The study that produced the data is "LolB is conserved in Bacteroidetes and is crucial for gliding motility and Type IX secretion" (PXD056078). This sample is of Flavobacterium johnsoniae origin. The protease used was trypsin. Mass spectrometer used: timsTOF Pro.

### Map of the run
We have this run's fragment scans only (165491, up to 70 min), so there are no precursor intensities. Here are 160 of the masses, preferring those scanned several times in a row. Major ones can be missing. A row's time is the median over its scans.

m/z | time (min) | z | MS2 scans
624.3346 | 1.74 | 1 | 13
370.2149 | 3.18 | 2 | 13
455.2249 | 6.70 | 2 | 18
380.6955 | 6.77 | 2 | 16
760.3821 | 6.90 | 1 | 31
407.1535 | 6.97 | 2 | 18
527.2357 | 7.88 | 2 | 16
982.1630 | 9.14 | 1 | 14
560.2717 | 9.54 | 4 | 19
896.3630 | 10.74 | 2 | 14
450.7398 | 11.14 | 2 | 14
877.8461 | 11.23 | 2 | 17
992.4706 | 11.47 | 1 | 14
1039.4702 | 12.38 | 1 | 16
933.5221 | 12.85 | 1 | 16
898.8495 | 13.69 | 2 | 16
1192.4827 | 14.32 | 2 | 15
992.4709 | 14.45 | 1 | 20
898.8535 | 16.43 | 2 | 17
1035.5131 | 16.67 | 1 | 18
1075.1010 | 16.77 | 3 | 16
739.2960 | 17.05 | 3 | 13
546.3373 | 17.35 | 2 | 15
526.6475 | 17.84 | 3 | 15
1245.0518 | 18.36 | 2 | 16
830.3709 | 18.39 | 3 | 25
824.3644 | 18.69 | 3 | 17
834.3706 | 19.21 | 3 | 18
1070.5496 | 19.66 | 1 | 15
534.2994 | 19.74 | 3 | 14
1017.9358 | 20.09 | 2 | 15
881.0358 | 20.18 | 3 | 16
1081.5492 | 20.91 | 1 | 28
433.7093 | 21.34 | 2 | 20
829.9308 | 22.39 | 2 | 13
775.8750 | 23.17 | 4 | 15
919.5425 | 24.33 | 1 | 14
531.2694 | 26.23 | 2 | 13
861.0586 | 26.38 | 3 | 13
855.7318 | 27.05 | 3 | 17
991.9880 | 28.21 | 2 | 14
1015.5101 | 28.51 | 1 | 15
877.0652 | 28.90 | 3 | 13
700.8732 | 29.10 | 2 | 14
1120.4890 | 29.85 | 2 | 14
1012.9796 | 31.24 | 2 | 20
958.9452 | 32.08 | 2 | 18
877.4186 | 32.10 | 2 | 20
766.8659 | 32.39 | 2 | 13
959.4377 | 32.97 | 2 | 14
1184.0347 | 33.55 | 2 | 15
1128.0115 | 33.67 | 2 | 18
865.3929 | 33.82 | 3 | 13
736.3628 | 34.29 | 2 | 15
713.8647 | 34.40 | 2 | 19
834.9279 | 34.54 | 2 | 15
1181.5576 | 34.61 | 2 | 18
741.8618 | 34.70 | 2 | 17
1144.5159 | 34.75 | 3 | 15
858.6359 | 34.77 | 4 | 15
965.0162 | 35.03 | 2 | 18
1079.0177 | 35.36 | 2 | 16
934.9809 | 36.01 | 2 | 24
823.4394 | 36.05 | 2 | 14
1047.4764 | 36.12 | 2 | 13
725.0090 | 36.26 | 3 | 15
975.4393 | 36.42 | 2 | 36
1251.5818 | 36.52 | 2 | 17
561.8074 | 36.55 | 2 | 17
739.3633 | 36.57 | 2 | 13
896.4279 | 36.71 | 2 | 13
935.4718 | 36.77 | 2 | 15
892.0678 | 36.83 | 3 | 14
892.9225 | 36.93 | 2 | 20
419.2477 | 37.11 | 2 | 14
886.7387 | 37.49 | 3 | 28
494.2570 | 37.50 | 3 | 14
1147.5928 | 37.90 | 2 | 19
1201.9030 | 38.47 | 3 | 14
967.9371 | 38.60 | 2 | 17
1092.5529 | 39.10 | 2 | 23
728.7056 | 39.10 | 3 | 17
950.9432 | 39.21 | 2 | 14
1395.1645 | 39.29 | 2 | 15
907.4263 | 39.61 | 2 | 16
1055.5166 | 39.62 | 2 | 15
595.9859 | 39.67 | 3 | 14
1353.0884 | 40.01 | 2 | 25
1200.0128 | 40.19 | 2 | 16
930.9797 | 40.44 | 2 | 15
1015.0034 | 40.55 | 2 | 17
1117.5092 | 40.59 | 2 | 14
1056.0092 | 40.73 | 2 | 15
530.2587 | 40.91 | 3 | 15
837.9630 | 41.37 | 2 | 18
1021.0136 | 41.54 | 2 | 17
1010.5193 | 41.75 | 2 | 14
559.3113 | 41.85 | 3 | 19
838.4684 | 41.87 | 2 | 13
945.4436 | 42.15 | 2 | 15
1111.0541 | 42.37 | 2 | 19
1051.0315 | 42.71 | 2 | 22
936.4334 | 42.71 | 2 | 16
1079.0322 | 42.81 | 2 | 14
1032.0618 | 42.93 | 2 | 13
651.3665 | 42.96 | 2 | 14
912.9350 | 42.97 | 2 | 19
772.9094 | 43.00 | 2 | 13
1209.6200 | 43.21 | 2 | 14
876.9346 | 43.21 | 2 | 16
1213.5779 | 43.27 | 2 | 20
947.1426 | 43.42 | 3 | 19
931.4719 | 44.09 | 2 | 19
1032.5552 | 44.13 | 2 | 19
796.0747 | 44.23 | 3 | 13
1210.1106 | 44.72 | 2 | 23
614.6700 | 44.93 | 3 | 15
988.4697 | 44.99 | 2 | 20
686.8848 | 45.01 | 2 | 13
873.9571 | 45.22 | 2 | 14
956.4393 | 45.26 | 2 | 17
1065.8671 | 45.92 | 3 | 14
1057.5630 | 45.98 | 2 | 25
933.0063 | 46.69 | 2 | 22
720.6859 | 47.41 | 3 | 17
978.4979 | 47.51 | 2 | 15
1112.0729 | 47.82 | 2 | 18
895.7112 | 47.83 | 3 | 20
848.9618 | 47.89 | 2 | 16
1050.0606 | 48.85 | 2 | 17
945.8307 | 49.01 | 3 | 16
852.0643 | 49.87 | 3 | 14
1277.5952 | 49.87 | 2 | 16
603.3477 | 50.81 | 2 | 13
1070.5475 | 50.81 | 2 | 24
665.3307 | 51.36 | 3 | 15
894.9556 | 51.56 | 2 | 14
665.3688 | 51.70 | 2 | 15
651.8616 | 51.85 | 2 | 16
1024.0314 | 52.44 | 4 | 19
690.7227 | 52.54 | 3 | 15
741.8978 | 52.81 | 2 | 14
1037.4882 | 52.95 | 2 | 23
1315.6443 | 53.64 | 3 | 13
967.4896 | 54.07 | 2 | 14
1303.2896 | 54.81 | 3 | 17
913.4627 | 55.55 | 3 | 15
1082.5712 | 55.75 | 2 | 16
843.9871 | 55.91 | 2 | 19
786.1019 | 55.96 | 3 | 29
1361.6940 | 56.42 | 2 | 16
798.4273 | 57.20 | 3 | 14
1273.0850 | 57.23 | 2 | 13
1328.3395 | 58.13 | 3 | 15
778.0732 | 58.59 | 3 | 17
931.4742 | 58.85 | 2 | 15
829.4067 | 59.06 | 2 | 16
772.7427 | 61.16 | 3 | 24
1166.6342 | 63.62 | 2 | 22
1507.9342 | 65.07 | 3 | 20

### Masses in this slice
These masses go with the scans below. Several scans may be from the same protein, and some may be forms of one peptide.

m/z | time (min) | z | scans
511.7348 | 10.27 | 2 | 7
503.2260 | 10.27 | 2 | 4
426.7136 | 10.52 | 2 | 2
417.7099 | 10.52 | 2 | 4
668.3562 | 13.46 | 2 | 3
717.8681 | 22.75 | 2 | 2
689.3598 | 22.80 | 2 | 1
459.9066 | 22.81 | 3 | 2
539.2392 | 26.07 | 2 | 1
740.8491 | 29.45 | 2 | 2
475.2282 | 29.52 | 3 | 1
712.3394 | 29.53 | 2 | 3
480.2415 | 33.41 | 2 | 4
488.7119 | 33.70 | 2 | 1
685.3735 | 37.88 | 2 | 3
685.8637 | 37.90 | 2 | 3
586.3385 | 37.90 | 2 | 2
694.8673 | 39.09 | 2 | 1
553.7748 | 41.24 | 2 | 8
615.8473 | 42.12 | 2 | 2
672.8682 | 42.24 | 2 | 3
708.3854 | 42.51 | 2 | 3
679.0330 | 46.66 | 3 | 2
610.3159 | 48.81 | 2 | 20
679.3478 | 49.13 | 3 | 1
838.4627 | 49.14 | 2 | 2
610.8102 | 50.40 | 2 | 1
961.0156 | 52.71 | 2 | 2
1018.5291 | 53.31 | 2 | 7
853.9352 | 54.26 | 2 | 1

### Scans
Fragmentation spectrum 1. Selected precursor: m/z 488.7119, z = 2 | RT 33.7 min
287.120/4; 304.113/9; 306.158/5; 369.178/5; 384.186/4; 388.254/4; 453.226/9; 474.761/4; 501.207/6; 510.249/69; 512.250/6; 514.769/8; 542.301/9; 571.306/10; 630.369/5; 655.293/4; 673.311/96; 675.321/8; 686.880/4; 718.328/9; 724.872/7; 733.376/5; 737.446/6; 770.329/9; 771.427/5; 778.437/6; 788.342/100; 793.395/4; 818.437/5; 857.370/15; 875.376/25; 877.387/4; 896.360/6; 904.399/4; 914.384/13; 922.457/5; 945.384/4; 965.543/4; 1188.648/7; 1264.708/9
Best hit: TSDYGMFR
Assignment confidence: 99%
Source protein: Outer membrane receptor proteins, mostly Fe transport (SAMN05444388_101690, A0A1M5H4G5)
Assignments: 788.342 = y(6)+; 673.311 = y(5)+; 510.249 = y(4)+; 875.376 = y(7)+; 857.370 = y(7)-H2O+; 453.226 = y(3)+; 304.113 = b(3)+; 770.329 = y(6)-H2O+

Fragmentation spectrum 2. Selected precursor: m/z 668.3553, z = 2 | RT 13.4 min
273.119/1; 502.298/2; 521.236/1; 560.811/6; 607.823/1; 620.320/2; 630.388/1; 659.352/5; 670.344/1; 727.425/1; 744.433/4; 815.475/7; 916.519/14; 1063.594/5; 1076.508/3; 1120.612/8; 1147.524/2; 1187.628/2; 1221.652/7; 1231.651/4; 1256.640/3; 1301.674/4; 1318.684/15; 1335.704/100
Best hit: NTGFTANKGGQIK
Assignment confidence: 99%
Source protein: Outer membrane receptor proteins, mostly Fe transport (SAMN05444388_101690, A0A1M5H4G5)
Assignments: 1335.704 = precursor+; 916.519 = y(9)+; 1120.612 = y(11)+; 1221.652 = y(12)+; 815.475 = y(8)+; 560.811 = y(11)++; 659.352 = precursor-H2O++; 1063.594 = y(10)+; 744.433 = y(7)+; 1076.508 = b(11)+; 502.298 = y(5)+; 273.119 = b(3)+; 630.388 = y(6)+; 521.236 = b(5)+

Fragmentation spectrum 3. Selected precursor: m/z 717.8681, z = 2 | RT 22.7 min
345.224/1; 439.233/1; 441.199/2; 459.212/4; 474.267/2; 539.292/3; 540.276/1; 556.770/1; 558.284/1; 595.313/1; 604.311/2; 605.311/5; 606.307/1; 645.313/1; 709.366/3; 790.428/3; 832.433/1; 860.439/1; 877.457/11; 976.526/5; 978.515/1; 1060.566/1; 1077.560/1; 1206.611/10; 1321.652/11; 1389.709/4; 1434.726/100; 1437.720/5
Best hit: LDETVSK[Carbamidomethyl]MEAVR
Assignment confidence: 75%
Source protein: Outer membrane receptor proteins, mostly Fe transport (SAMN05444388_101690, A0A1M5H4G5), if the peptide is right
Assignments: 1434.726 = precursor+; 1321.652 = y(11)+; 877.457 = y(7)+; 1206.611 = y(10)+; 605.311 = y(5)+; 976.526 = y(8)+; 459.212 = b(4)+; 790.428 = y(6)+; 709.366 = precursor-NH3++; 539.292 = y(9)++; 474.267 = y(4)+; 441.199 = b(4)-H2O+; 1077.560 = y(9)+; 645.313 = b(6)+; 540.276 = b(5)-H2O+; 439.233 = y(7)++; 1060.566 = y(9)-NH3+; 345.224 = y(3)+; 558.284 = b(5)+; 860.439 = y(7)-NH3+

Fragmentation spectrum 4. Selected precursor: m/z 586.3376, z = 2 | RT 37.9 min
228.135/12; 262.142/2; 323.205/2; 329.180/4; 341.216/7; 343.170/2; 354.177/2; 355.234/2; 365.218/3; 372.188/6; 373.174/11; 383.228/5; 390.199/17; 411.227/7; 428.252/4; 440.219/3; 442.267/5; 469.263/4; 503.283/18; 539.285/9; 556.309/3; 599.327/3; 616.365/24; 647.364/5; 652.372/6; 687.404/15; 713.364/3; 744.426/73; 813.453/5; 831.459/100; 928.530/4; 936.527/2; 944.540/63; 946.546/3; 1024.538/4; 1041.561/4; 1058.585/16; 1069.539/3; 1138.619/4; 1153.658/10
Best hit: LNLSGALIQDK
Assignment confidence: 99%
Source protein: Outer membrane receptor proteins, mostly Fe transport (SAMN05444388_101690, A0A1M5H4G5)
Assignments: 831.459 = y(8)+; 744.426 = y(7)+; 944.540 = y(9)+; 616.365 = y(5)+; 503.283 = y(4)+; 390.199 = y(3)+; 1058.585 = y(10)+; 687.404 = y(6)+; 228.135 = b(2)+; 373.174 = y(3)-NH3+; 539.285 = b(6)-NH3+; 411.227 = b(4)-NH3+; 341.216 = b(3)+; 372.188 = y(3)-H2O+; 652.372 = b(7)-NH3+; 813.453 = y(8)-H2O+; 428.252 = b(4)+; 1041.561 = y(10)-NH3+; 329.180 = LSGA internal; 556.309 = b(6)+; 262.142 = y(2)+; 323.205 = b(3)-H2O+; 355.234 = LIQ internal

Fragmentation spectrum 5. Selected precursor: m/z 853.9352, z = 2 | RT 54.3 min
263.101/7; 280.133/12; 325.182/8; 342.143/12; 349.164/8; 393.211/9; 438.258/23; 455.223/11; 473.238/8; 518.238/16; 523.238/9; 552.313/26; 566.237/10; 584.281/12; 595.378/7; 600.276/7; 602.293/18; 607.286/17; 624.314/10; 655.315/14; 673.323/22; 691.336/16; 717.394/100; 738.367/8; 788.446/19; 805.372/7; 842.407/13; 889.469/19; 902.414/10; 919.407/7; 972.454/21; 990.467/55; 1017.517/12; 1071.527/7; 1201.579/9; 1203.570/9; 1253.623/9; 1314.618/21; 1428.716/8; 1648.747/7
Best hit: GGSASIFANNAPGGIINF
Assignment confidence: 90%
Source protein: Outer membrane receptor proteins, mostly Fe transport (SAMN05444388_101690, A0A1M5H4G5)
Assignments: 717.394 = y(7)+; 990.467 = b(11)+; 552.313 = PGGIIN internal; 673.323 = b(8)-H2O+; 1314.618 = b(15)+; 972.454 = b(11)-H2O+; 602.293 = b(7)-H2O+; 691.336 = b(8)+; 342.143 = b(5)-H2O+; 280.133 = y(2)+; 455.223 = b(6)-H2O+; 902.414 = b(10)-NH3+; 1201.579 = b(14)+; 393.211 = y(3)+; 473.238 = b(6)+; 263.101 = y(2)-NH3+; 805.372 = b(9)+

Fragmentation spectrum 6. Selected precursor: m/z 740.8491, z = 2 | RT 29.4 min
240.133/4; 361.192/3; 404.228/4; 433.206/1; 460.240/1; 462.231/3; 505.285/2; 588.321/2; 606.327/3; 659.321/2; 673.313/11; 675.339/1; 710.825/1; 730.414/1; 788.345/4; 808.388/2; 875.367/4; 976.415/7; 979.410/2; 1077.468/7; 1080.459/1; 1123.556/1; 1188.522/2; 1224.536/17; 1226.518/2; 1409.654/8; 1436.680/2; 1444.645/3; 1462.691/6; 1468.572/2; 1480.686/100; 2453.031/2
Against scan 1, the neutral mass is about 504.27 Da heavier. Shared peaks include scan 1's y(5)+, y(6)+ and y(7)+. Moved by the same mass: scan 1's b(3)+ to 808.388 (b(7)+ here).
Best hit: AK[Carbamidomethyl]FTTSDYGMFR
Assignment confidence: 90%
Source protein: Outer membrane receptor proteins, mostly Fe transport (SAMN05444388_101690, A0A1M5H4G5)
Assignments: 1480.686 = precursor+; 1224.536 = y(10)+; 673.313 = y(5)+; 1409.654 = y(11)+; 1077.468 = y(9)+; 976.415 = y(8)+; 240.133 = b(2)-NH3+; 875.367 = y(7)+; 404.228 = b(3)+; 788.345 = y(6)+; 606.327 = b(5)+; 505.285 = b(4)+; 588.321 = b(5)-H2O+; 808.388 = b(7)+; 675.339 = b(6)-H2O+

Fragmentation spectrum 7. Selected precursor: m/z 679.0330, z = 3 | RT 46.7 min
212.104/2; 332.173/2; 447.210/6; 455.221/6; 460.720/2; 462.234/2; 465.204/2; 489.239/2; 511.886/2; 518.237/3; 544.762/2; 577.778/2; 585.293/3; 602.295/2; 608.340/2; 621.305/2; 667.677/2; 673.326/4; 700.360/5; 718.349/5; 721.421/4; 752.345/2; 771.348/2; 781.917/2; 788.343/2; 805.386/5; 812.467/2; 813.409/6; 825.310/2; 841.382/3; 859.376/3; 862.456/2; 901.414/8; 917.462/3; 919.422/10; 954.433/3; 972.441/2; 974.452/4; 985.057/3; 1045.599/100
Relative to scan 5, this peptide measures about 328.22 Da heavier. Recurring here: that scan's b(9)+. Moved by the same mass: scan 5's y(2)+ to 608.340 (y(5)+ here), y(3)+ to 721.421 (y(6)+ here), y(7)+ to 1045.599 (y(10)+ here).
Best hit: GGSASIFANNAPGGIINFISK
Assignment confidence: 90%
Source protein: Outer membrane receptor proteins, mostly Fe transport (SAMN05444388_101690, A0A1M5H4G5)
Assignments: 1045.599 = y(10)+; 919.422 = b(10)+; 901.414 = b(10)-H2O+; 455.221 = b(6)-H2O+; 805.386 = b(9)+; 673.326 = b(8)-H2O+; 721.421 = y(6)+; 972.441 = b(11)-H2O+; 608.340 = y(5)+; 602.295 = b(7)-H2O+; 212.104 = PGG internal; 462.234 = NFIS internal; 781.917 = y(15)++

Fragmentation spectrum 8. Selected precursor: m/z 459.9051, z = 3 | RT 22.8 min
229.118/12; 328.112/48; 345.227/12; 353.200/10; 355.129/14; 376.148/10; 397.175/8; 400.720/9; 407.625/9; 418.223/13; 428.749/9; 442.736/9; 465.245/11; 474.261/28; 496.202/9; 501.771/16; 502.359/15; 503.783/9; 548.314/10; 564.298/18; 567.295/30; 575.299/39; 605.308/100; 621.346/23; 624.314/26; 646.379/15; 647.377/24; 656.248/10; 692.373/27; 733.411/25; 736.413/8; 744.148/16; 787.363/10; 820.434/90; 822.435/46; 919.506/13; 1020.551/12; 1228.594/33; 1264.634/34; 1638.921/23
Best hit: LDETVSKMEAVR
Assignment confidence: 99%
Source protein: Outer membrane receptor proteins, mostly Fe transport (SAMN05444388_101690, A0A1M5H4G5)
Assignments: 605.308 = y(5)+; 820.434 = y(7)+; 575.299 = y(10)++; 1264.634 = y(11)+; 474.261 = y(4)+; 733.411 = y(6)+; 501.771 = y(9)-H2O++; 919.506 = y(8)+; 345.227 = y(3)+; 229.118 = b(2)+; 1020.551 = y(9)+

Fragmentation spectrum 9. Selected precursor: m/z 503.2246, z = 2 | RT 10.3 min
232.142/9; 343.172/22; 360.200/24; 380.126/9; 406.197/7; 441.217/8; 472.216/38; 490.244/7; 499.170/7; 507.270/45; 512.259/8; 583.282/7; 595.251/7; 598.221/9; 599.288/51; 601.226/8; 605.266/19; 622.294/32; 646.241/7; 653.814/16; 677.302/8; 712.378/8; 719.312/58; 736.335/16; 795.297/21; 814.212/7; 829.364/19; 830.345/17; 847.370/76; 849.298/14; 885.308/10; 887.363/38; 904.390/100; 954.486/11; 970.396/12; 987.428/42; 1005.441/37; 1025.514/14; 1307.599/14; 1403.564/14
Best hit: TGQN[Ammonia-loss]DFQGR
Assignment confidence: 40%
Not ruled out: TGQ[Ammonia-loss]NDFQGR (35%)
Positional isomers that this scan does not fully resolve.
Source protein: Outer membrane receptor proteins, mostly Fe transport (SAMN05444388_101690, A0A1M5H4G5), if the peptide is right
Assignments under the best match: 904.390 = y(8)+; 847.370 = y(7)+; 719.312 = y(6)+; 507.270 = y(4)+; 887.363 = y(8)-NH3+; 1005.441 = precursor+; 622.294 = y(5)+; 360.200 = y(3)+; 343.172 = y(3)-NH3+; 605.266 = y(5)-NH3+; 829.364 = y(7)-H2O+; 830.345 = y(7)-NH3+; 232.142 = y(2)+; 490.244 = y(4)-NH3+; 646.241 = b(6)+

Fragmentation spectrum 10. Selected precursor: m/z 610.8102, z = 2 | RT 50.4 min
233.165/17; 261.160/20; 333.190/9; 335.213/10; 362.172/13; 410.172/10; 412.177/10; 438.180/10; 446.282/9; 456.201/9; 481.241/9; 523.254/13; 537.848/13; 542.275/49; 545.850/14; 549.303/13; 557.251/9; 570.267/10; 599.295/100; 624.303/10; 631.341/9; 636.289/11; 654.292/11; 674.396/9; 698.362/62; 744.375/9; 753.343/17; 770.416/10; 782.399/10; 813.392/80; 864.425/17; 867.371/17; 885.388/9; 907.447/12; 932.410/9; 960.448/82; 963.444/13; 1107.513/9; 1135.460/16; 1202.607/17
Best hit: LFFN[Deamidated]VGGFYR
Assignment confidence: 99%
Source protein: Outer membrane receptor proteins, mostly Fe transport (SAMN05444388_101690, A0A1M5H4G5)
Assignments: 599.295 = y(5)+; 960.448 = y(8)+; 813.392 = y(7)+; 698.362 = y(6)+; 542.275 = y(4)+; 261.160 = b(2)+; 233.165 = a(2)+; 362.172 = FN[Deamidated]V internal; 523.254 = b(4)+; 410.172 = FFN[Deamidated] internal; 1107.513 = y(9)+

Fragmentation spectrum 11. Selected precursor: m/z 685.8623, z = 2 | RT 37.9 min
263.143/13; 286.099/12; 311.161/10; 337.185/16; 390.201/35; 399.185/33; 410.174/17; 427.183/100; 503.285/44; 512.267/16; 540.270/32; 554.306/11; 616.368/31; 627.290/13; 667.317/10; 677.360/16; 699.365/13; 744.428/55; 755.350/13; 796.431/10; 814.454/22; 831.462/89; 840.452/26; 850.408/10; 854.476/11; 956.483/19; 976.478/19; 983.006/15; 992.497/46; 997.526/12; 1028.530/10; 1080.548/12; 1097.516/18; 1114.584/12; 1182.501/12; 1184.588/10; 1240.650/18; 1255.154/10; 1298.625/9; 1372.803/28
Relative to scan 4, this peptide measures about 199.05 Da heavier. Shared peaks include scan 4's y(3)+, y(4)+, y(5)+, y(7)+ and y(8)+. Moved by the same mass: that scan's b(2)+ to 427.183 (b(4)+ here), b(3)+ to 540.270 (b(5)+ here), b(6)+ to 755.350 (b(8)+ here).
Best hit: TDLN[Ammonia-loss]LSGALIQDK
Assignment confidence: 70%
Source protein: Outer membrane receptor proteins, mostly Fe transport (SAMN05444388_101690, A0A1M5H4G5), if the peptide is right
Assignments: 427.183 = b(4)+; 831.462 = y(8)+; 744.428 = y(7)+; 503.285 = y(4)+; 390.201 = y(3)+; 540.270 = b(5)+; 616.368 = y(5)+; 677.360 = precursor-NH3++; 755.350 = b(8)+

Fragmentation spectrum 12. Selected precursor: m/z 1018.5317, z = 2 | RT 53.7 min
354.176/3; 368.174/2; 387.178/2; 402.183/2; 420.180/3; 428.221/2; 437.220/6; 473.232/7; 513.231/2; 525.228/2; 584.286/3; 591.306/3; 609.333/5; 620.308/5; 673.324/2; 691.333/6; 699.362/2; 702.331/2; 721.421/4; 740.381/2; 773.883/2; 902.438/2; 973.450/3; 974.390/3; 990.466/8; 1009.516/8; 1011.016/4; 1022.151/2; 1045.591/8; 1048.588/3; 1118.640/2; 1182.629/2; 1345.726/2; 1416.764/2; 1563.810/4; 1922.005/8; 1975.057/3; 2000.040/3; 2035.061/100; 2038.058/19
Best hit: GGSASIFANNAPGGIIN[Deamidated]FISK
Assignment confidence: 35%
Not ruled out: GGSASIFANN[Deamidated]APGGIINFISK (25%); GGSASIFAN[Deamidated]NAPGGIINFISK (15%)
Positional isomers that this scan does not fully resolve.
Source protein: Outer membrane receptor proteins, mostly Fe transport (SAMN05444388_101690, A0A1M5H4G5), if the peptide is right
Assignments under the best match: 990.466 = b(11)+; 1009.516 = precursor-H2O++; 1922.005 = y(19)+; 473.232 = b(6)+; 691.333 = b(8)+; 620.308 = b(7)+; 609.333 = y(5)+; 1563.810 = y(15)+; 591.306 = y(5)-H2O+; 973.450 = b(11)-NH3+; 673.324 = b(8)-H2O+; 1345.726 = y(13)+; 1416.764 = y(14)+

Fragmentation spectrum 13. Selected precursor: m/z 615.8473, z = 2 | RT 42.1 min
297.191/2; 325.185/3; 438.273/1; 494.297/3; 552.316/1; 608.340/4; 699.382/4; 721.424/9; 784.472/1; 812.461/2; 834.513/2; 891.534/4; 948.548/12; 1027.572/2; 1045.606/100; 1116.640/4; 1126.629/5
Relative to scan 7, this peptide measures about 804.40 Da lighter. Shared peaks include scan 7's y(5)+, y(6)+ and y(10)+.
Best hit: NAPGGIINFISK
Assignment confidence: 99%
Source protein: Outer membrane receptor proteins, mostly Fe transport (SAMN05444388_101690, A0A1M5H4G5)
Assignments: 1045.606 = y(10)+; 948.548 = y(9)+; 721.424 = y(6)+; 1116.640 = y(11)+; 608.340 = y(5)+; 891.534 = y(8)+; 325.185 = PGGI internal; 494.297 = y(4)+; 834.513 = y(7)+; 552.316 = PGGIIN internal; 438.273 = PGGII internal

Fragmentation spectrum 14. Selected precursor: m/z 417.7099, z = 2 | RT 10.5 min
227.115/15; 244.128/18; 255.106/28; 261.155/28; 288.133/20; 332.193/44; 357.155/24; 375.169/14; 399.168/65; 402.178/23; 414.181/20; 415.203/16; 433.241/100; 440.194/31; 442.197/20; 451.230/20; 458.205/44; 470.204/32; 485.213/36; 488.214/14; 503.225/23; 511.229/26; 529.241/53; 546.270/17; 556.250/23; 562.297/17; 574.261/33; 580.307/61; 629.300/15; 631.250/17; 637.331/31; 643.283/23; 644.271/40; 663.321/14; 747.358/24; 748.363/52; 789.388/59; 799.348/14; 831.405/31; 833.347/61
Best hit: NT[Dehydrated]GFTANK
Assignment confidence: 90%
Source protein: Outer membrane receptor proteins, mostly Fe transport (SAMN05444388_101690, A0A1M5H4G5)
Assignments: 433.241 = y(4)+; 580.307 = y(5)+; 332.193 = y(3)+; 485.213 = b(5)-H2O+; 574.261 = b(6)+; 637.331 = y(6)+; 255.106 = b(3)+; 261.155 = y(2)+; 556.250 = b(6)-H2O+; 503.225 = b(5)+; 402.178 = b(4)+; 288.133 = T[Dehydrated]GF internal; 244.128 = y(2)-NH3+; 546.270 = a(6)+; 562.297 = y(5)-H2O+; 227.115 = a(3)+

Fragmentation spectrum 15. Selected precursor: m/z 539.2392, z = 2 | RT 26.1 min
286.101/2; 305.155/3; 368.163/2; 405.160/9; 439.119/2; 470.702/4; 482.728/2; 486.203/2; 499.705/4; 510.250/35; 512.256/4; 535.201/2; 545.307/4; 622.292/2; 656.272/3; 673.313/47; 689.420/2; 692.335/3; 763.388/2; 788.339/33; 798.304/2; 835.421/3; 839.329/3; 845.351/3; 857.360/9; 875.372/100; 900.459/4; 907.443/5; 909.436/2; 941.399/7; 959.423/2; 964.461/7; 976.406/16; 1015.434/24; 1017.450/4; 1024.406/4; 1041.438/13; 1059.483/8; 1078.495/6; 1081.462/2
Against scan 1, this peptide measures about 101.05 Da heavier. Shared peaks include that scan's y(4)+, y(5)+, y(6)+ and y(7)+. Moved by the same mass: that scan's b(3)+ to 405.160 (b(4)+ here).
Best hit: TTSDYGMFR
Assignment confidence: 99%
Source protein: Outer membrane receptor proteins, mostly Fe transport (SAMN05444388_101690, A0A1M5H4G5)
Assignments: 875.372 = y(7)+; 673.313 = y(5)+; 510.250 = y(4)+; 788.339 = y(6)+; 405.160 = b(4)+; 857.360 = y(7)-H2O+

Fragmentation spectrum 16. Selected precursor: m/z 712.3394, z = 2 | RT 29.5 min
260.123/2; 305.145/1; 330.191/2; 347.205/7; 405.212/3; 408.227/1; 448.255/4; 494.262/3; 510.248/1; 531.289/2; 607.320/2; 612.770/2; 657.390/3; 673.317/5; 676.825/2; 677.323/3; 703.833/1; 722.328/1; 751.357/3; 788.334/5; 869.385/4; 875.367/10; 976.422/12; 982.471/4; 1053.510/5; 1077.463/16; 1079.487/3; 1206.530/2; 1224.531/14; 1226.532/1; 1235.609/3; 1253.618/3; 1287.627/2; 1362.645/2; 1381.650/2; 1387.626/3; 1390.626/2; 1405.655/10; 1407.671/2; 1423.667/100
Relative to scan 6, this peptide measures about 57.02 Da lighter. Shared peaks include scan 6's y(5)+, y(6)+, y(7)+, y(8)+, y(9)+ and y(10)+. Moved by the same mass: that scan's b(3)+ to 347.205, b(4)+ to 448.255, b(7)+ to 751.357.
Best hit: AKFTTSDYGMFR
Assignment confidence: 99%
Source protein: Outer membrane receptor proteins, mostly Fe transport (SAMN05444388_101690, A0A1M5H4G5)
Assignments: 1423.667 = precursor+; 1077.463 = y(9)+; 1224.531 = y(10)+; 976.422 = y(8)+; 875.367 = y(7)+; 347.205 = b(3)+; 673.317 = y(5)+; 788.334 = y(6)+; 448.255 = b(4)+; 751.357 = b(7)+; 676.825 = y(11)++; 612.770 = y(10)++; 531.289 = b(5)-H2O+; 1206.530 = y(10)-H2O+; 510.248 = y(4)+; 703.833 = precursor-NH3++

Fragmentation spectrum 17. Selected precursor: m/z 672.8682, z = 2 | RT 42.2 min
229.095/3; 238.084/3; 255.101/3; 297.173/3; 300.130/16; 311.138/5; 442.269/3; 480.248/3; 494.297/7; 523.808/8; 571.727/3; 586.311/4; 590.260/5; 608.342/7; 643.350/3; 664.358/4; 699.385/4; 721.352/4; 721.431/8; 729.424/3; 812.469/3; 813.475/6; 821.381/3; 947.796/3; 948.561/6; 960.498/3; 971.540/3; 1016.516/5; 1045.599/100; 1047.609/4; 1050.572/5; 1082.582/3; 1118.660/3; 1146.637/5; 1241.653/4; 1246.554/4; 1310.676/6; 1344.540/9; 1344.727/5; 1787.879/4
Compared with scan 13, the neutral mass is about 114.04 Da heavier. Recurring here: scan 13's y(4)+, y(5)+, y(6)+, y(9)+ and y(10)+.
Best hit: NNAPGGIINFISK
Assignment confidence: 99%
Source protein: Outer membrane receptor proteins, mostly Fe transport (SAMN05444388_101690, A0A1M5H4G5)
Assignments: 1045.599 = y(10)+; 300.130 = b(3)+; 721.431 = y(6)+; 608.342 = y(5)+; 494.297 = y(4)+; 948.561 = y(9)+; 1344.727 = precursor+; 664.358 = precursor-NH3++; 229.095 = b(2)+

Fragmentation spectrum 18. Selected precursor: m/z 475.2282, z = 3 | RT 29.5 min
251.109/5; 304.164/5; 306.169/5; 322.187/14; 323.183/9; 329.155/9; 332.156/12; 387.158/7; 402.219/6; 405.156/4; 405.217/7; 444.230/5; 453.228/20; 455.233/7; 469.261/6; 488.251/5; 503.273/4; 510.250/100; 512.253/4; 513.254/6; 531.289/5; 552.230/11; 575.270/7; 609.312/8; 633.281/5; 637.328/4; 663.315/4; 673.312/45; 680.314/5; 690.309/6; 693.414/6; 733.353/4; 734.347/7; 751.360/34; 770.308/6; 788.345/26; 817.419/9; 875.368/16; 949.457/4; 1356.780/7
The same neutral mass as scan 16, at another charge and at about the same time. The peaks in common include that scan's b(7)+, y(4)+, y(5)+, y(6)+ and y(7)+.
Best hit: AKFTTSDYGMFR
Assignment confidence: 99%
Source protein: Outer membrane receptor proteins, mostly Fe transport (SAMN05444388_101690, A0A1M5H4G5)
Assignments: 510.250 = y(4)+; 673.312 = y(5)+; 751.360 = b(7)+; 788.345 = y(6)+; 453.228 = y(3)+; 875.368 = y(7)+; 322.187 = y(2)+; 531.289 = b(5)-H2O+; 733.353 = b(7)-H2O+

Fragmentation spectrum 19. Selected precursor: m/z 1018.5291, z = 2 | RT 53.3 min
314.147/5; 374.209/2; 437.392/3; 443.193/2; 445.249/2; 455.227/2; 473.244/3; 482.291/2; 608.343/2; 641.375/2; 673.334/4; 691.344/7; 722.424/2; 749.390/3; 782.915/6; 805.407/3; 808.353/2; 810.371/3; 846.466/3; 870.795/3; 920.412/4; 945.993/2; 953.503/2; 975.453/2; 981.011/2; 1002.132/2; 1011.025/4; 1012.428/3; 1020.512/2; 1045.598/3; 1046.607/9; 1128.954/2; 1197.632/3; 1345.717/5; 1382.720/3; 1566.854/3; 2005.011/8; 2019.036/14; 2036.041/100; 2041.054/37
Compared with scan 17, the neutral mass is about 691.32 Da heavier. Shared peaks include that scan's y(5)+ and y(10)+. Moved by the same mass: that scan's b(2)+ to 920.412 (b(10)+ here).
Best hit: GGSASIFANN[Deamidated]APGGIINFISK
Assignment confidence: 65%
Not ruled out: GGSASIFAN[Deamidated]NAPGGIINFISK (20%)
Positional isomers that this scan does not fully resolve.
Source protein: Outer membrane receptor proteins, mostly Fe transport (SAMN05444388_101690, A0A1M5H4G5)
Assignments under the best match: 2036.041 = precursor+; 691.344 = b(8)+; 1345.717 = y(13)+; 920.412 = b(10)+; 673.334 = b(8)-H2O+; 1045.598 = y(10)+; 608.343 = y(5)+; 981.011 = y(20)-H2O++; 455.227 = b(6)-H2O+

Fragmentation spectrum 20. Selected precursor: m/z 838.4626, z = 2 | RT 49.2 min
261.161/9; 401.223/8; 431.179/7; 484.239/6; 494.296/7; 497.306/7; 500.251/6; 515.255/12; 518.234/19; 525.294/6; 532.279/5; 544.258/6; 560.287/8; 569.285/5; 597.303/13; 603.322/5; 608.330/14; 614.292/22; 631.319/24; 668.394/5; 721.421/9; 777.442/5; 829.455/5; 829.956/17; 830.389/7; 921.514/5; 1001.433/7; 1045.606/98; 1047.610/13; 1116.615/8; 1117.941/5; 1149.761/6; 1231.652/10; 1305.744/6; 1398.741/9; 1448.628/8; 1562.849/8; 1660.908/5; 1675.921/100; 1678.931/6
Relative to scan 17, the neutral mass is about 331.19 Da heavier. Shared peaks include that scan's y(4)+, y(5)+, y(6)+ and y(10)+. Shifted by that mass: scan 17's b(2)+ to 560.287 (b(5)+ here), b(3)+ to 631.319 (b(6)+ here).
Best hit: IFANNAPGGIINFISK
Assignment confidence: 90%
Source protein: Outer membrane receptor proteins, mostly Fe transport (SAMN05444388_101690, A0A1M5H4G5)
Assignments: 1675.921 = precursor+; 1045.606 = y(10)+; 631.319 = b(6)+; 614.292 = b(6)-NH3+; 829.956 = precursor-NH3++; 608.330 = y(5)+; 1398.741 = y(14)-NH3+; 721.421 = y(6)+; 261.161 = b(2)+; 560.287 = b(5)+; 1562.849 = y(15)+; 494.296 = y(4)+; 603.322 = a(6)+; 829.455 = precursor-H2O++

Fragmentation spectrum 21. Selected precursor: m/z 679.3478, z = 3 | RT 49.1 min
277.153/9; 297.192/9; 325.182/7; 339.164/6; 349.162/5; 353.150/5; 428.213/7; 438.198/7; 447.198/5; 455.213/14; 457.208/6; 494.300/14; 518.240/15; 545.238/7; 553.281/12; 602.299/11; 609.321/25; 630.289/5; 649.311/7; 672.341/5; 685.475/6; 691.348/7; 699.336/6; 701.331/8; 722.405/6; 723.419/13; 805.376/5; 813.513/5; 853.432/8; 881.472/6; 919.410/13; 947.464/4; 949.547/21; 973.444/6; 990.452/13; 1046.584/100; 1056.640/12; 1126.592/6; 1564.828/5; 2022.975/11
Against scan 5, this peptide measures about 329.17 Da heavier. Shared peaks include that scan's b(8)+, b(9)+ and b(11)+.
Best hit: GGSASIFANNAPGGIIN[Deamidated]FISK
Assignment confidence: 90%
Source protein: Outer membrane receptor proteins, mostly Fe transport (SAMN05444388_101690, A0A1M5H4G5)
Assignments: 1046.584 = y(10)+; 609.321 = y(5)+; 949.547 = y(9)+; 494.300 = y(4)+; 990.452 = b(11)+; 919.410 = b(10)+; 602.299 = b(7)-H2O+; 691.348 = b(8)+; 722.405 = y(6)+; 973.444 = b(11)-NH3+; 805.376 = b(9)+; 447.198 = FANN internal

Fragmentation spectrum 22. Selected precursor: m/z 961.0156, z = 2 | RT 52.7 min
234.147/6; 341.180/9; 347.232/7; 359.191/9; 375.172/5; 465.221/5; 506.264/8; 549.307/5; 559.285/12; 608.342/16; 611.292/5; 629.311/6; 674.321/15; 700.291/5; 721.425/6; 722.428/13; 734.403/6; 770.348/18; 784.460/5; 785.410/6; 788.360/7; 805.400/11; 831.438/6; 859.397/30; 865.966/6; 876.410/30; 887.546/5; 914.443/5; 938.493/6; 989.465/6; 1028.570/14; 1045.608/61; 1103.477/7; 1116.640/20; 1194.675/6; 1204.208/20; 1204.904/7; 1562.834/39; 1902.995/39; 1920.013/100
Against scan 7, the neutral mass is about 114.06 Da lighter. Recurring here: scan 7's y(5)+, y(6)+ and y(10)+.
Best hit: SASIFANNAPGGIINFISK
Assignment confidence: 90%
Source protein: Outer membrane receptor proteins, mostly Fe transport (SAMN05444388_101690, A0A1M5H4G5)
Assignments: 1045.608 = y(10)+; 1562.834 = y(15)+; 859.397 = b(9)-NH3+; 876.410 = b(9)+; 1116.640 = y(11)+; 608.342 = y(5)+; 674.321 = b(7)-NH3+; 1028.570 = y(10)-NH3+; 559.285 = b(6)-H2O+; 359.191 = b(4)+; 341.180 = b(4)-H2O+; 506.264 = b(5)+; 788.360 = b(8)-NH3+; 347.232 = y(3)+; 721.425 = y(6)+; 234.147 = y(2)+

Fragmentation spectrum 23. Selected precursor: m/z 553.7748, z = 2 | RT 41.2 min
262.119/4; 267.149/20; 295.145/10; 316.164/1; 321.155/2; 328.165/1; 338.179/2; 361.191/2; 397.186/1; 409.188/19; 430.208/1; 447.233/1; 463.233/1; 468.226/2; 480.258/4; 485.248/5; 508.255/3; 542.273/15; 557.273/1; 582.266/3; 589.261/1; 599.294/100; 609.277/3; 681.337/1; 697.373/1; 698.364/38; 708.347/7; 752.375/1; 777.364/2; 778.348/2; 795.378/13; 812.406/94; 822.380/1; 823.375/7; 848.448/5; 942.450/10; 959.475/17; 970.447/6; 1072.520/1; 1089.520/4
Relative to scan 10, this peptide measures about 114.07 Da lighter. Shared peaks include scan 10's y(4)+, y(5)+ and y(6)+. Moved by the same mass: that scan's b(4)+ to 409.188 (b(3)+ here).
Best hit: FFNVGGFYR
Assignment confidence: 99%
Source protein: Outer membrane receptor proteins, mostly Fe transport (SAMN05444388_101690, A0A1M5H4G5)
Assignments: 599.294 = y(5)+; 812.406 = y(7)+; 698.364 = y(6)+; 267.149 = a(2)+; 409.188 = b(3)+; 959.475 = y(8)+; 542.273 = y(4)+; 795.378 = y(7)-NH3+; 295.145 = b(2)+; 942.450 = y(8)-NH3+; 485.248 = y(3)+; 480.258 = a(4)+; 262.119 = FN internal; 582.266 = y(5)-NH3+; 508.255 = b(4)+; 321.155 = y(2)-NH3+; 468.226 = y(3)-NH3+; 338.179 = y(2)+; 681.337 = y(6)-NH3+

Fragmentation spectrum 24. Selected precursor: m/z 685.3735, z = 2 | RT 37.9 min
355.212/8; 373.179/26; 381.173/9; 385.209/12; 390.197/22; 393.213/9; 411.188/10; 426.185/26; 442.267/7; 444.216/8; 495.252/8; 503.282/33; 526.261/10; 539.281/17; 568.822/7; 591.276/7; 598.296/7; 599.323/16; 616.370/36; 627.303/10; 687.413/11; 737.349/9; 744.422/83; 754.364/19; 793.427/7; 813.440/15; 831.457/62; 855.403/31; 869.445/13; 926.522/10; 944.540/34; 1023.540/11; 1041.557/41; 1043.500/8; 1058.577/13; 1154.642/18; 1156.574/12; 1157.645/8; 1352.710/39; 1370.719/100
Best hit: unknown

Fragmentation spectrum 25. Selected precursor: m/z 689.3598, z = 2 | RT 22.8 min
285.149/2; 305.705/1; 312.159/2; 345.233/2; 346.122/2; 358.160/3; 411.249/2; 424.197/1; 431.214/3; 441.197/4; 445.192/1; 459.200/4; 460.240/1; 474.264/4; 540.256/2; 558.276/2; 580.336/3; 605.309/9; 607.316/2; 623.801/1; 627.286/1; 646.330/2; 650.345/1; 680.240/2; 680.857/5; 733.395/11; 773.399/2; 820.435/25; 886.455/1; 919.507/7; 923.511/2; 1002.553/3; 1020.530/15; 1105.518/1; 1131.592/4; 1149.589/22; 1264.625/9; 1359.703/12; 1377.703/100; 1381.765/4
Same neutral mass as scan 8, at another charge and at about the same time. Shared peaks include scan 8's y(4)+, y(5)+, y(6)+, y(7)+, y(8)+ and y(11)+.
Best hit: LDETVSKMEAVR
Assignment confidence: 99%
Source protein: Outer membrane receptor proteins, mostly Fe transport (SAMN05444388_101690, A0A1M5H4G5)
Assignments: 1377.703 = precursor+; 820.435 = y(7)+; 1149.589 = y(10)+; 733.395 = y(6)+; 605.309 = y(5)+; 1264.625 = y(11)+; 919.507 = y(8)+; 441.197 = b(4)-H2O+; 474.264 = y(4)+; 459.200 = b(4)+; 1131.592 = y(10)-H2O+; 358.160 = b(3)+; 1002.553 = y(9)-H2O+; 431.214 = a(4)+; 540.256 = b(5)-H2O+; 558.276 = b(5)+; 346.122 = DET internal; 773.399 = b(7)+; 627.286 = b(6)-H2O+; 445.192 = DETV internal; 623.801 = y(11)-H2O++

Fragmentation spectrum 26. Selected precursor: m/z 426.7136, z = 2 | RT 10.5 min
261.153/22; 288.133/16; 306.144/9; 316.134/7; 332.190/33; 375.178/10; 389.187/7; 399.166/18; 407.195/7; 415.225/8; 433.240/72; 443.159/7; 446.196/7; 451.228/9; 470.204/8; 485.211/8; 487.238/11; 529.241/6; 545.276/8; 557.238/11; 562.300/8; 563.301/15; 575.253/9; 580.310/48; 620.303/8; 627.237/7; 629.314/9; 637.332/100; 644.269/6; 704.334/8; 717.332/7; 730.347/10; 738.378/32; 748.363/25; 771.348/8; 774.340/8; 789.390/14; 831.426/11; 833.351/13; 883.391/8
Against scan 14, the neutral mass is about 18.01 Da heavier. The peaks in common include that scan's y(2)+, y(3)+, y(4)+, y(5)+ and y(6)+.
Best hit: NTGFTANK
Assignment confidence: 99%
Source protein: Outer membrane receptor proteins, mostly Fe transport (SAMN05444388_101690, A0A1M5H4G5)
Assignments: 637.332 = y(6)+; 433.240 = y(4)+; 580.310 = y(5)+; 332.190 = y(3)+; 738.378 = y(7)+; 261.153 = y(2)+; 288.133 = TGF-H2O internal; 575.253 = b(6)-NH3+; 306.144 = TGF internal; 620.303 = y(6)-NH3+; 415.225 = y(4)-H2O+; 562.300 = y(5)-H2O+; 407.195 = TGFT internal

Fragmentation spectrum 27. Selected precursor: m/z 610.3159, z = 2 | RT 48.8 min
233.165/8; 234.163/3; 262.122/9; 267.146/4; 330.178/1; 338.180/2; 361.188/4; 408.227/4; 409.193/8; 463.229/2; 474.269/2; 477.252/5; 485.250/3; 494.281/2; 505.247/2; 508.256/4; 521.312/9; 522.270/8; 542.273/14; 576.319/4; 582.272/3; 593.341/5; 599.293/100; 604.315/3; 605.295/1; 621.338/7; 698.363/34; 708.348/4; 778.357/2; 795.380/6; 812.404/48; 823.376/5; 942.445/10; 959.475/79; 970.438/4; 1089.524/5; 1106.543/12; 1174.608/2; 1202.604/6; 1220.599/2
Relative to scan 10, the neutral mass is about 0.99 Da lighter. The peaks in common include scan 10's y(4)+, y(5)+ and y(6)+. Moved by the same mass: that scan's b(4)+ to 522.270, y(7)+ to 812.404, y(8)+ to 959.475, y(9)+ to 1106.543.
Best hit: LFFNVGGFYR
Assignment confidence: 99%
Source protein: Outer membrane receptor proteins, mostly Fe transport (SAMN05444388_101690, A0A1M5H4G5)
Assignments: 599.293 = y(5)+; 959.475 = y(8)+; 812.404 = y(7)+; 698.363 = y(6)+; 542.273 = y(4)+; 1106.543 = y(9)+; 942.445 = y(8)-NH3+; 233.165 = a(2)+; 522.270 = b(4)+; 621.338 = b(5)+; 795.380 = y(7)-NH3+; 593.341 = a(5)+; 1089.524 = y(9)-NH3+; 508.256 = FFNV internal; 408.227 = b(3)+; 361.188 = FNV internal; 485.250 = y(3)+; 582.272 = y(5)-NH3+; 604.315 = b(5)-NH3+; 338.180 = y(2)+; 505.247 = b(4)-NH3+

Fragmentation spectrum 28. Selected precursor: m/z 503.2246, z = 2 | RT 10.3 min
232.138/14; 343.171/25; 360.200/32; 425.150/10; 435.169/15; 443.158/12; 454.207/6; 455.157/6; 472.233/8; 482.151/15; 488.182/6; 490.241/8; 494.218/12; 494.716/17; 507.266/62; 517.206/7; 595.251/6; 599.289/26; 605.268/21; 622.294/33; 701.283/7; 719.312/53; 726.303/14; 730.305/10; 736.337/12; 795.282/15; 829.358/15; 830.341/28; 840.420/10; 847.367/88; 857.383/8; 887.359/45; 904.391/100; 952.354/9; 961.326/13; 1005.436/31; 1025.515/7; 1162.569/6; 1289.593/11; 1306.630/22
Best hit: TGQN[Ammonia-loss]DFQGR
Assignment confidence: 40%
Not ruled out: TGQ[Ammonia-loss]NDFQGR (35%)
Positional isomers that this scan does not fully resolve.
Source protein: Outer membrane receptor proteins, mostly Fe transport (SAMN05444388_101690, A0A1M5H4G5), if the peptide is right
Assignments under the best match: 904.391 = y(8)+; 847.367 = y(7)+; 507.266 = y(4)+; 719.312 = y(6)+; 887.359 = y(8)-NH3+; 622.294 = y(5)+; 360.200 = y(3)+; 1005.436 = precursor+; 830.341 = y(7)-NH3+; 343.171 = y(3)-NH3+; 605.268 = y(5)-NH3+; 494.716 = precursor-NH3++; 829.358 = y(7)-H2O+; 482.151 = b(5)-NH3+; 232.138 = y(2)+; 494.218 = precursor-H2O++; 490.241 = y(4)-NH3+

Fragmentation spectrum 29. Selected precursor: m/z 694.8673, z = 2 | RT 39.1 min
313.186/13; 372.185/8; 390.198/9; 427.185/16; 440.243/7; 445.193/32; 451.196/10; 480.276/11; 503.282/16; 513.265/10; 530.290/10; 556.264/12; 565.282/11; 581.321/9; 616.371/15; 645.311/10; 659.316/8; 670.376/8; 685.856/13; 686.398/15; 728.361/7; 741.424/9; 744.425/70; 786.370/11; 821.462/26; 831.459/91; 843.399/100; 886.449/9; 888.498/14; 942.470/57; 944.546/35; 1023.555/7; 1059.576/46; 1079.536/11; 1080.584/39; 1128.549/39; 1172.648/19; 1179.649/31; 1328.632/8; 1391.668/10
Compared with scan 4, this peptide measures about 217.06 Da heavier. Shared peaks include scan 4's y(3)+, y(4)+, y(5)+, y(7)+, y(8)+ and y(9)+. Moved by the same mass: that scan's b(2)+ to 445.193 (b(4)+ here), b(4)+ to 645.311 (b(6)+ here).
Best hit: TDLN[Deamidated]LSGALIQDK
Assignment confidence: 99%
Source protein: Outer membrane receptor proteins, mostly Fe transport (SAMN05444388_101690, A0A1M5H4G5)
Assignments: 831.459 = y(8)+; 744.425 = y(7)+; 1059.576 = y(10)+; 944.546 = y(9)+; 445.193 = b(4)+; 1172.648 = y(11)+; 503.282 = y(4)+; 427.185 = b(4)-H2O+; 616.371 = y(5)+; 685.856 = precursor-H2O++; 645.311 = b(6)+; 530.290 = y(10)++; 390.198 = y(3)+; 886.449 = b(9)+; 670.376 = y(6)-NH3+; 372.185 = y(3)-H2O+

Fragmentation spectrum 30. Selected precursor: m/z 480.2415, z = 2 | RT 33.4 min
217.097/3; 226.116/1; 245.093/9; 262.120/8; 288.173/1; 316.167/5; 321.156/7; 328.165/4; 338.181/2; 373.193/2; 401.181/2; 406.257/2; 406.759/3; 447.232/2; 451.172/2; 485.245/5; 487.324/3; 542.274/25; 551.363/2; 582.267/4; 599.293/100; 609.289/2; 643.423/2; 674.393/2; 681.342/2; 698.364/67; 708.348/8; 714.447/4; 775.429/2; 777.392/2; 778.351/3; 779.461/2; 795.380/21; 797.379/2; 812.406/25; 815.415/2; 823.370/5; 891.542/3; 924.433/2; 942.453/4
Compared with scan 23, this peptide measures about 147.07 Da lighter. Recurring here: that scan's y(2)+, y(3)+, y(4)+, y(5)+, y(6)+ and y(7)+. Shifted by that mass: that scan's b(3)+ to 262.120 (b(2)+ here).
Best hit: FNVGGFYR
Assignment confidence: 99%
Source protein: Outer membrane receptor proteins, mostly Fe transport (SAMN05444388_101690, A0A1M5H4G5)
Assignments: 599.293 = y(5)+; 698.364 = y(6)+; 542.274 = y(4)+; 812.406 = y(7)+; 795.380 = y(7)-NH3+; 245.093 = b(2)-NH3+; 262.120 = b(2)+; 321.156 = y(2)-NH3+; 485.245 = y(3)+; 582.267 = y(5)-NH3+; 401.181 = b(4)-NH3+; 338.181 = y(2)+; 681.342 = y(6)-NH3+

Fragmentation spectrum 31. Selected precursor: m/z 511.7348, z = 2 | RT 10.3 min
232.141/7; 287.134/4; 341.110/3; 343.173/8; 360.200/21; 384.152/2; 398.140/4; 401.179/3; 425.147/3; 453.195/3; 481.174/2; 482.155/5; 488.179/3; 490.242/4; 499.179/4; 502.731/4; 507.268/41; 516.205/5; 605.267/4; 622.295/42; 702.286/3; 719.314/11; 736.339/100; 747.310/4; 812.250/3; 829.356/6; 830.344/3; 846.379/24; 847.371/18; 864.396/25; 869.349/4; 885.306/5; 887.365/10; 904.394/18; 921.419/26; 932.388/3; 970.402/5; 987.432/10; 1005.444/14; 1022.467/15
Best hit: TGQNDFQGR
Assignment confidence: 99%
Source protein: Outer membrane receptor proteins, mostly Fe transport (SAMN05444388_101690, A0A1M5H4G5)
Assignments: 736.339 = y(6)+; 622.295 = y(5)+; 507.268 = y(4)+; 921.419 = y(8)+; 864.396 = y(7)+; 846.379 = y(7)-H2O+; 360.200 = y(3)+; 847.371 = y(7)-NH3+; 904.394 = y(8)-NH3+; 1022.467 = precursor+; 719.314 = y(6)-NH3+; 343.173 = y(3)-NH3+; 232.141 = y(2)+; 516.205 = b(5)+; 499.179 = b(5)-NH3+; 605.267 = y(5)-NH3+; 287.134 = b(3)+; 502.731 = precursor-H2O++; 490.242 = y(4)-NH3+; 830.344 = b(8)-H2O+; 401.179 = b(4)+; 384.152 = b(4)-NH3+

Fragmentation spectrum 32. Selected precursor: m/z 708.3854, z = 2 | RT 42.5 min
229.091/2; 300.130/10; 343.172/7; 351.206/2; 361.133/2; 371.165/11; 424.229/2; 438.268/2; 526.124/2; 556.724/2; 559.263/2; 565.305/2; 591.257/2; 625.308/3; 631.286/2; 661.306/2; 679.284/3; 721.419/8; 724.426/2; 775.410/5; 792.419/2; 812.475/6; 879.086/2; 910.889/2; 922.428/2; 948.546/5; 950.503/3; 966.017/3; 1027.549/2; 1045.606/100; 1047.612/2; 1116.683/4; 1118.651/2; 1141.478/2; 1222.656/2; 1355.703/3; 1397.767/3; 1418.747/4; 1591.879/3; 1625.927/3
Against scan 17, the neutral mass is about 71.03 Da heavier. Recurring here: that scan's y(6)+, y(9)+ and y(10)+. Shifted by that mass: scan 17's b(2)+ to 300.130 (b(3)+ here), b(3)+ to 371.165 (b(4)+ here).
Best hit: ANNAPGGIINFISK
Assignment confidence: 80%
Source protein: Outer membrane receptor proteins, mostly Fe transport (SAMN05444388_101690, A0A1M5H4G5), if the peptide is right
Assignments: 1045.606 = y(10)+; 371.165 = b(4)+; 300.130 = b(3)+; 721.419 = y(6)+; 343.172 = a(4)+; 948.546 = y(9)+; 438.268 = PGGII internal; 229.091 = NN internal

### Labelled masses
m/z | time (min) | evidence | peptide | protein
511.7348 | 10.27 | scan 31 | TGQNDFQGR | Outer membrane receptor proteins, mostly Fe transport (A0A1M5H4G5)
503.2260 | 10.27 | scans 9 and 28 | TGQN[Ammonia-loss]DFQGR (only a guess) | Outer membrane receptor proteins, mostly Fe transport (A0A1M5H4G5), if the peptide is right
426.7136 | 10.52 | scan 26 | NTGFTANK | Outer membrane receptor proteins, mostly Fe transport (A0A1M5H4G5)
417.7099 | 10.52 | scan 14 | NT[Dehydrated]GFTANK | Outer membrane receptor proteins, mostly Fe transport (A0A1M5H4G5)
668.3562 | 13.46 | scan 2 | NTGFTANKGGQIK | Outer membrane receptor proteins, mostly Fe transport (A0A1M5H4G5)
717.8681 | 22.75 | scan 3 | LDETVSK[Carbamidomethyl]MEAVR (uncertain) | Outer membrane receptor proteins, mostly Fe transport (A0A1M5H4G5), if the peptide is right
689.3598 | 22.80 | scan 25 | LDETVSKMEAVR | Outer membrane receptor proteins, mostly Fe transport (A0A1M5H4G5)
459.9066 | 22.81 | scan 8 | LDETVSKMEAVR | Outer membrane receptor proteins, mostly Fe transport (A0A1M5H4G5)
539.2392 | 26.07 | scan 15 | TTSDYGMFR | Outer membrane receptor proteins, mostly Fe transport (A0A1M5H4G5)
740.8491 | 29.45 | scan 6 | AK[Carbamidomethyl]FTTSDYGMFR | Outer membrane receptor proteins, mostly Fe transport (A0A1M5H4G5)
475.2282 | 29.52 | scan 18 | AKFTTSDYGMFR | Outer membrane receptor proteins, mostly Fe transport (A0A1M5H4G5)
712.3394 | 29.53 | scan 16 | AKFTTSDYGMFR | Outer membrane receptor proteins, mostly Fe transport (A0A1M5H4G5)
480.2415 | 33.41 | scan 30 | FNVGGFYR | Outer membrane receptor proteins, mostly Fe transport (A0A1M5H4G5)
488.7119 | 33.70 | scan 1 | TSDYGMFR | Outer membrane receptor proteins, mostly Fe transport (A0A1M5H4G5)
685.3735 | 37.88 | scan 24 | unlabelled | -
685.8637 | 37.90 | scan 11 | TDLN[Ammonia-loss]LSGALIQDK (uncertain) | Outer membrane receptor proteins, mostly Fe transport (A0A1M5H4G5), if the peptide is right
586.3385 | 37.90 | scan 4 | LNLSGALIQDK | Outer membrane receptor proteins, mostly Fe transport (A0A1M5H4G5)
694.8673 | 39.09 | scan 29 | TDLN[Deamidated]LSGALIQDK | Outer membrane receptor proteins, mostly Fe transport (A0A1M5H4G5)
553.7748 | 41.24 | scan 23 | FFNVGGFYR | Outer membrane receptor proteins, mostly Fe transport (A0A1M5H4G5)
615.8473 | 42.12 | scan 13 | NAPGGIINFISK | Outer membrane receptor proteins, mostly Fe transport (A0A1M5H4G5)
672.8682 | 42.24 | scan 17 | NNAPGGIINFISK | Outer membrane receptor proteins, mostly Fe transport (A0A1M5H4G5)
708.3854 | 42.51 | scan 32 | ANNAPGGIINFISK (uncertain) | Outer membrane receptor proteins, mostly Fe transport (A0A1M5H4G5), if the peptide is right
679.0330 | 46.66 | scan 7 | GGSASIFANNAPGGIINFISK | Outer membrane receptor proteins, mostly Fe transport (A0A1M5H4G5)
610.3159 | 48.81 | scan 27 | LFFNVGGFYR | Outer membrane receptor proteins, mostly Fe transport (A0A1M5H4G5)
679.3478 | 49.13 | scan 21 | GGSASIFANNAPGGIIN[Deamidated]FISK | Outer membrane receptor proteins, mostly Fe transport (A0A1M5H4G5)
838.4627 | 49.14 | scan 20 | IFANNAPGGIINFISK | Outer membrane receptor proteins, mostly Fe transport (A0A1M5H4G5)
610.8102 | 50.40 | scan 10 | LFFN[Deamidated]VGGFYR | Outer membrane receptor proteins, mostly Fe transport (A0A1M5H4G5)
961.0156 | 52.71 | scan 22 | SASIFANNAPGGIINFISK | Outer membrane receptor proteins, mostly Fe transport (A0A1M5H4G5)
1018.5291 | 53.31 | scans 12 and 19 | GGSASIFANN[Deamidated]APGGIINFISK (site uncertain) | Outer membrane receptor proteins, mostly Fe transport (A0A1M5H4G5)
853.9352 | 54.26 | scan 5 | GGSASIFANNAPGGIINF | Outer membrane receptor proteins, mostly Fe transport (A0A1M5H4G5)

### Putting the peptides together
- Scans 1, 2, 4, 5, 6, 7, 8, 10, 13, 14, 15, 16, 17, 18, 19, 20, 21, 22, 23, 25, 26, 27, 29, 30 and 31: 18 peptides of Outer membrane receptor proteins, mostly Fe transport (SAMN05444388_101690, A0A1M5H4G5). These scans cover residues 213-289 and 296-308 of its 879 residues. Scans 3, 9, 11, 12, 28 and 32 may belong here too.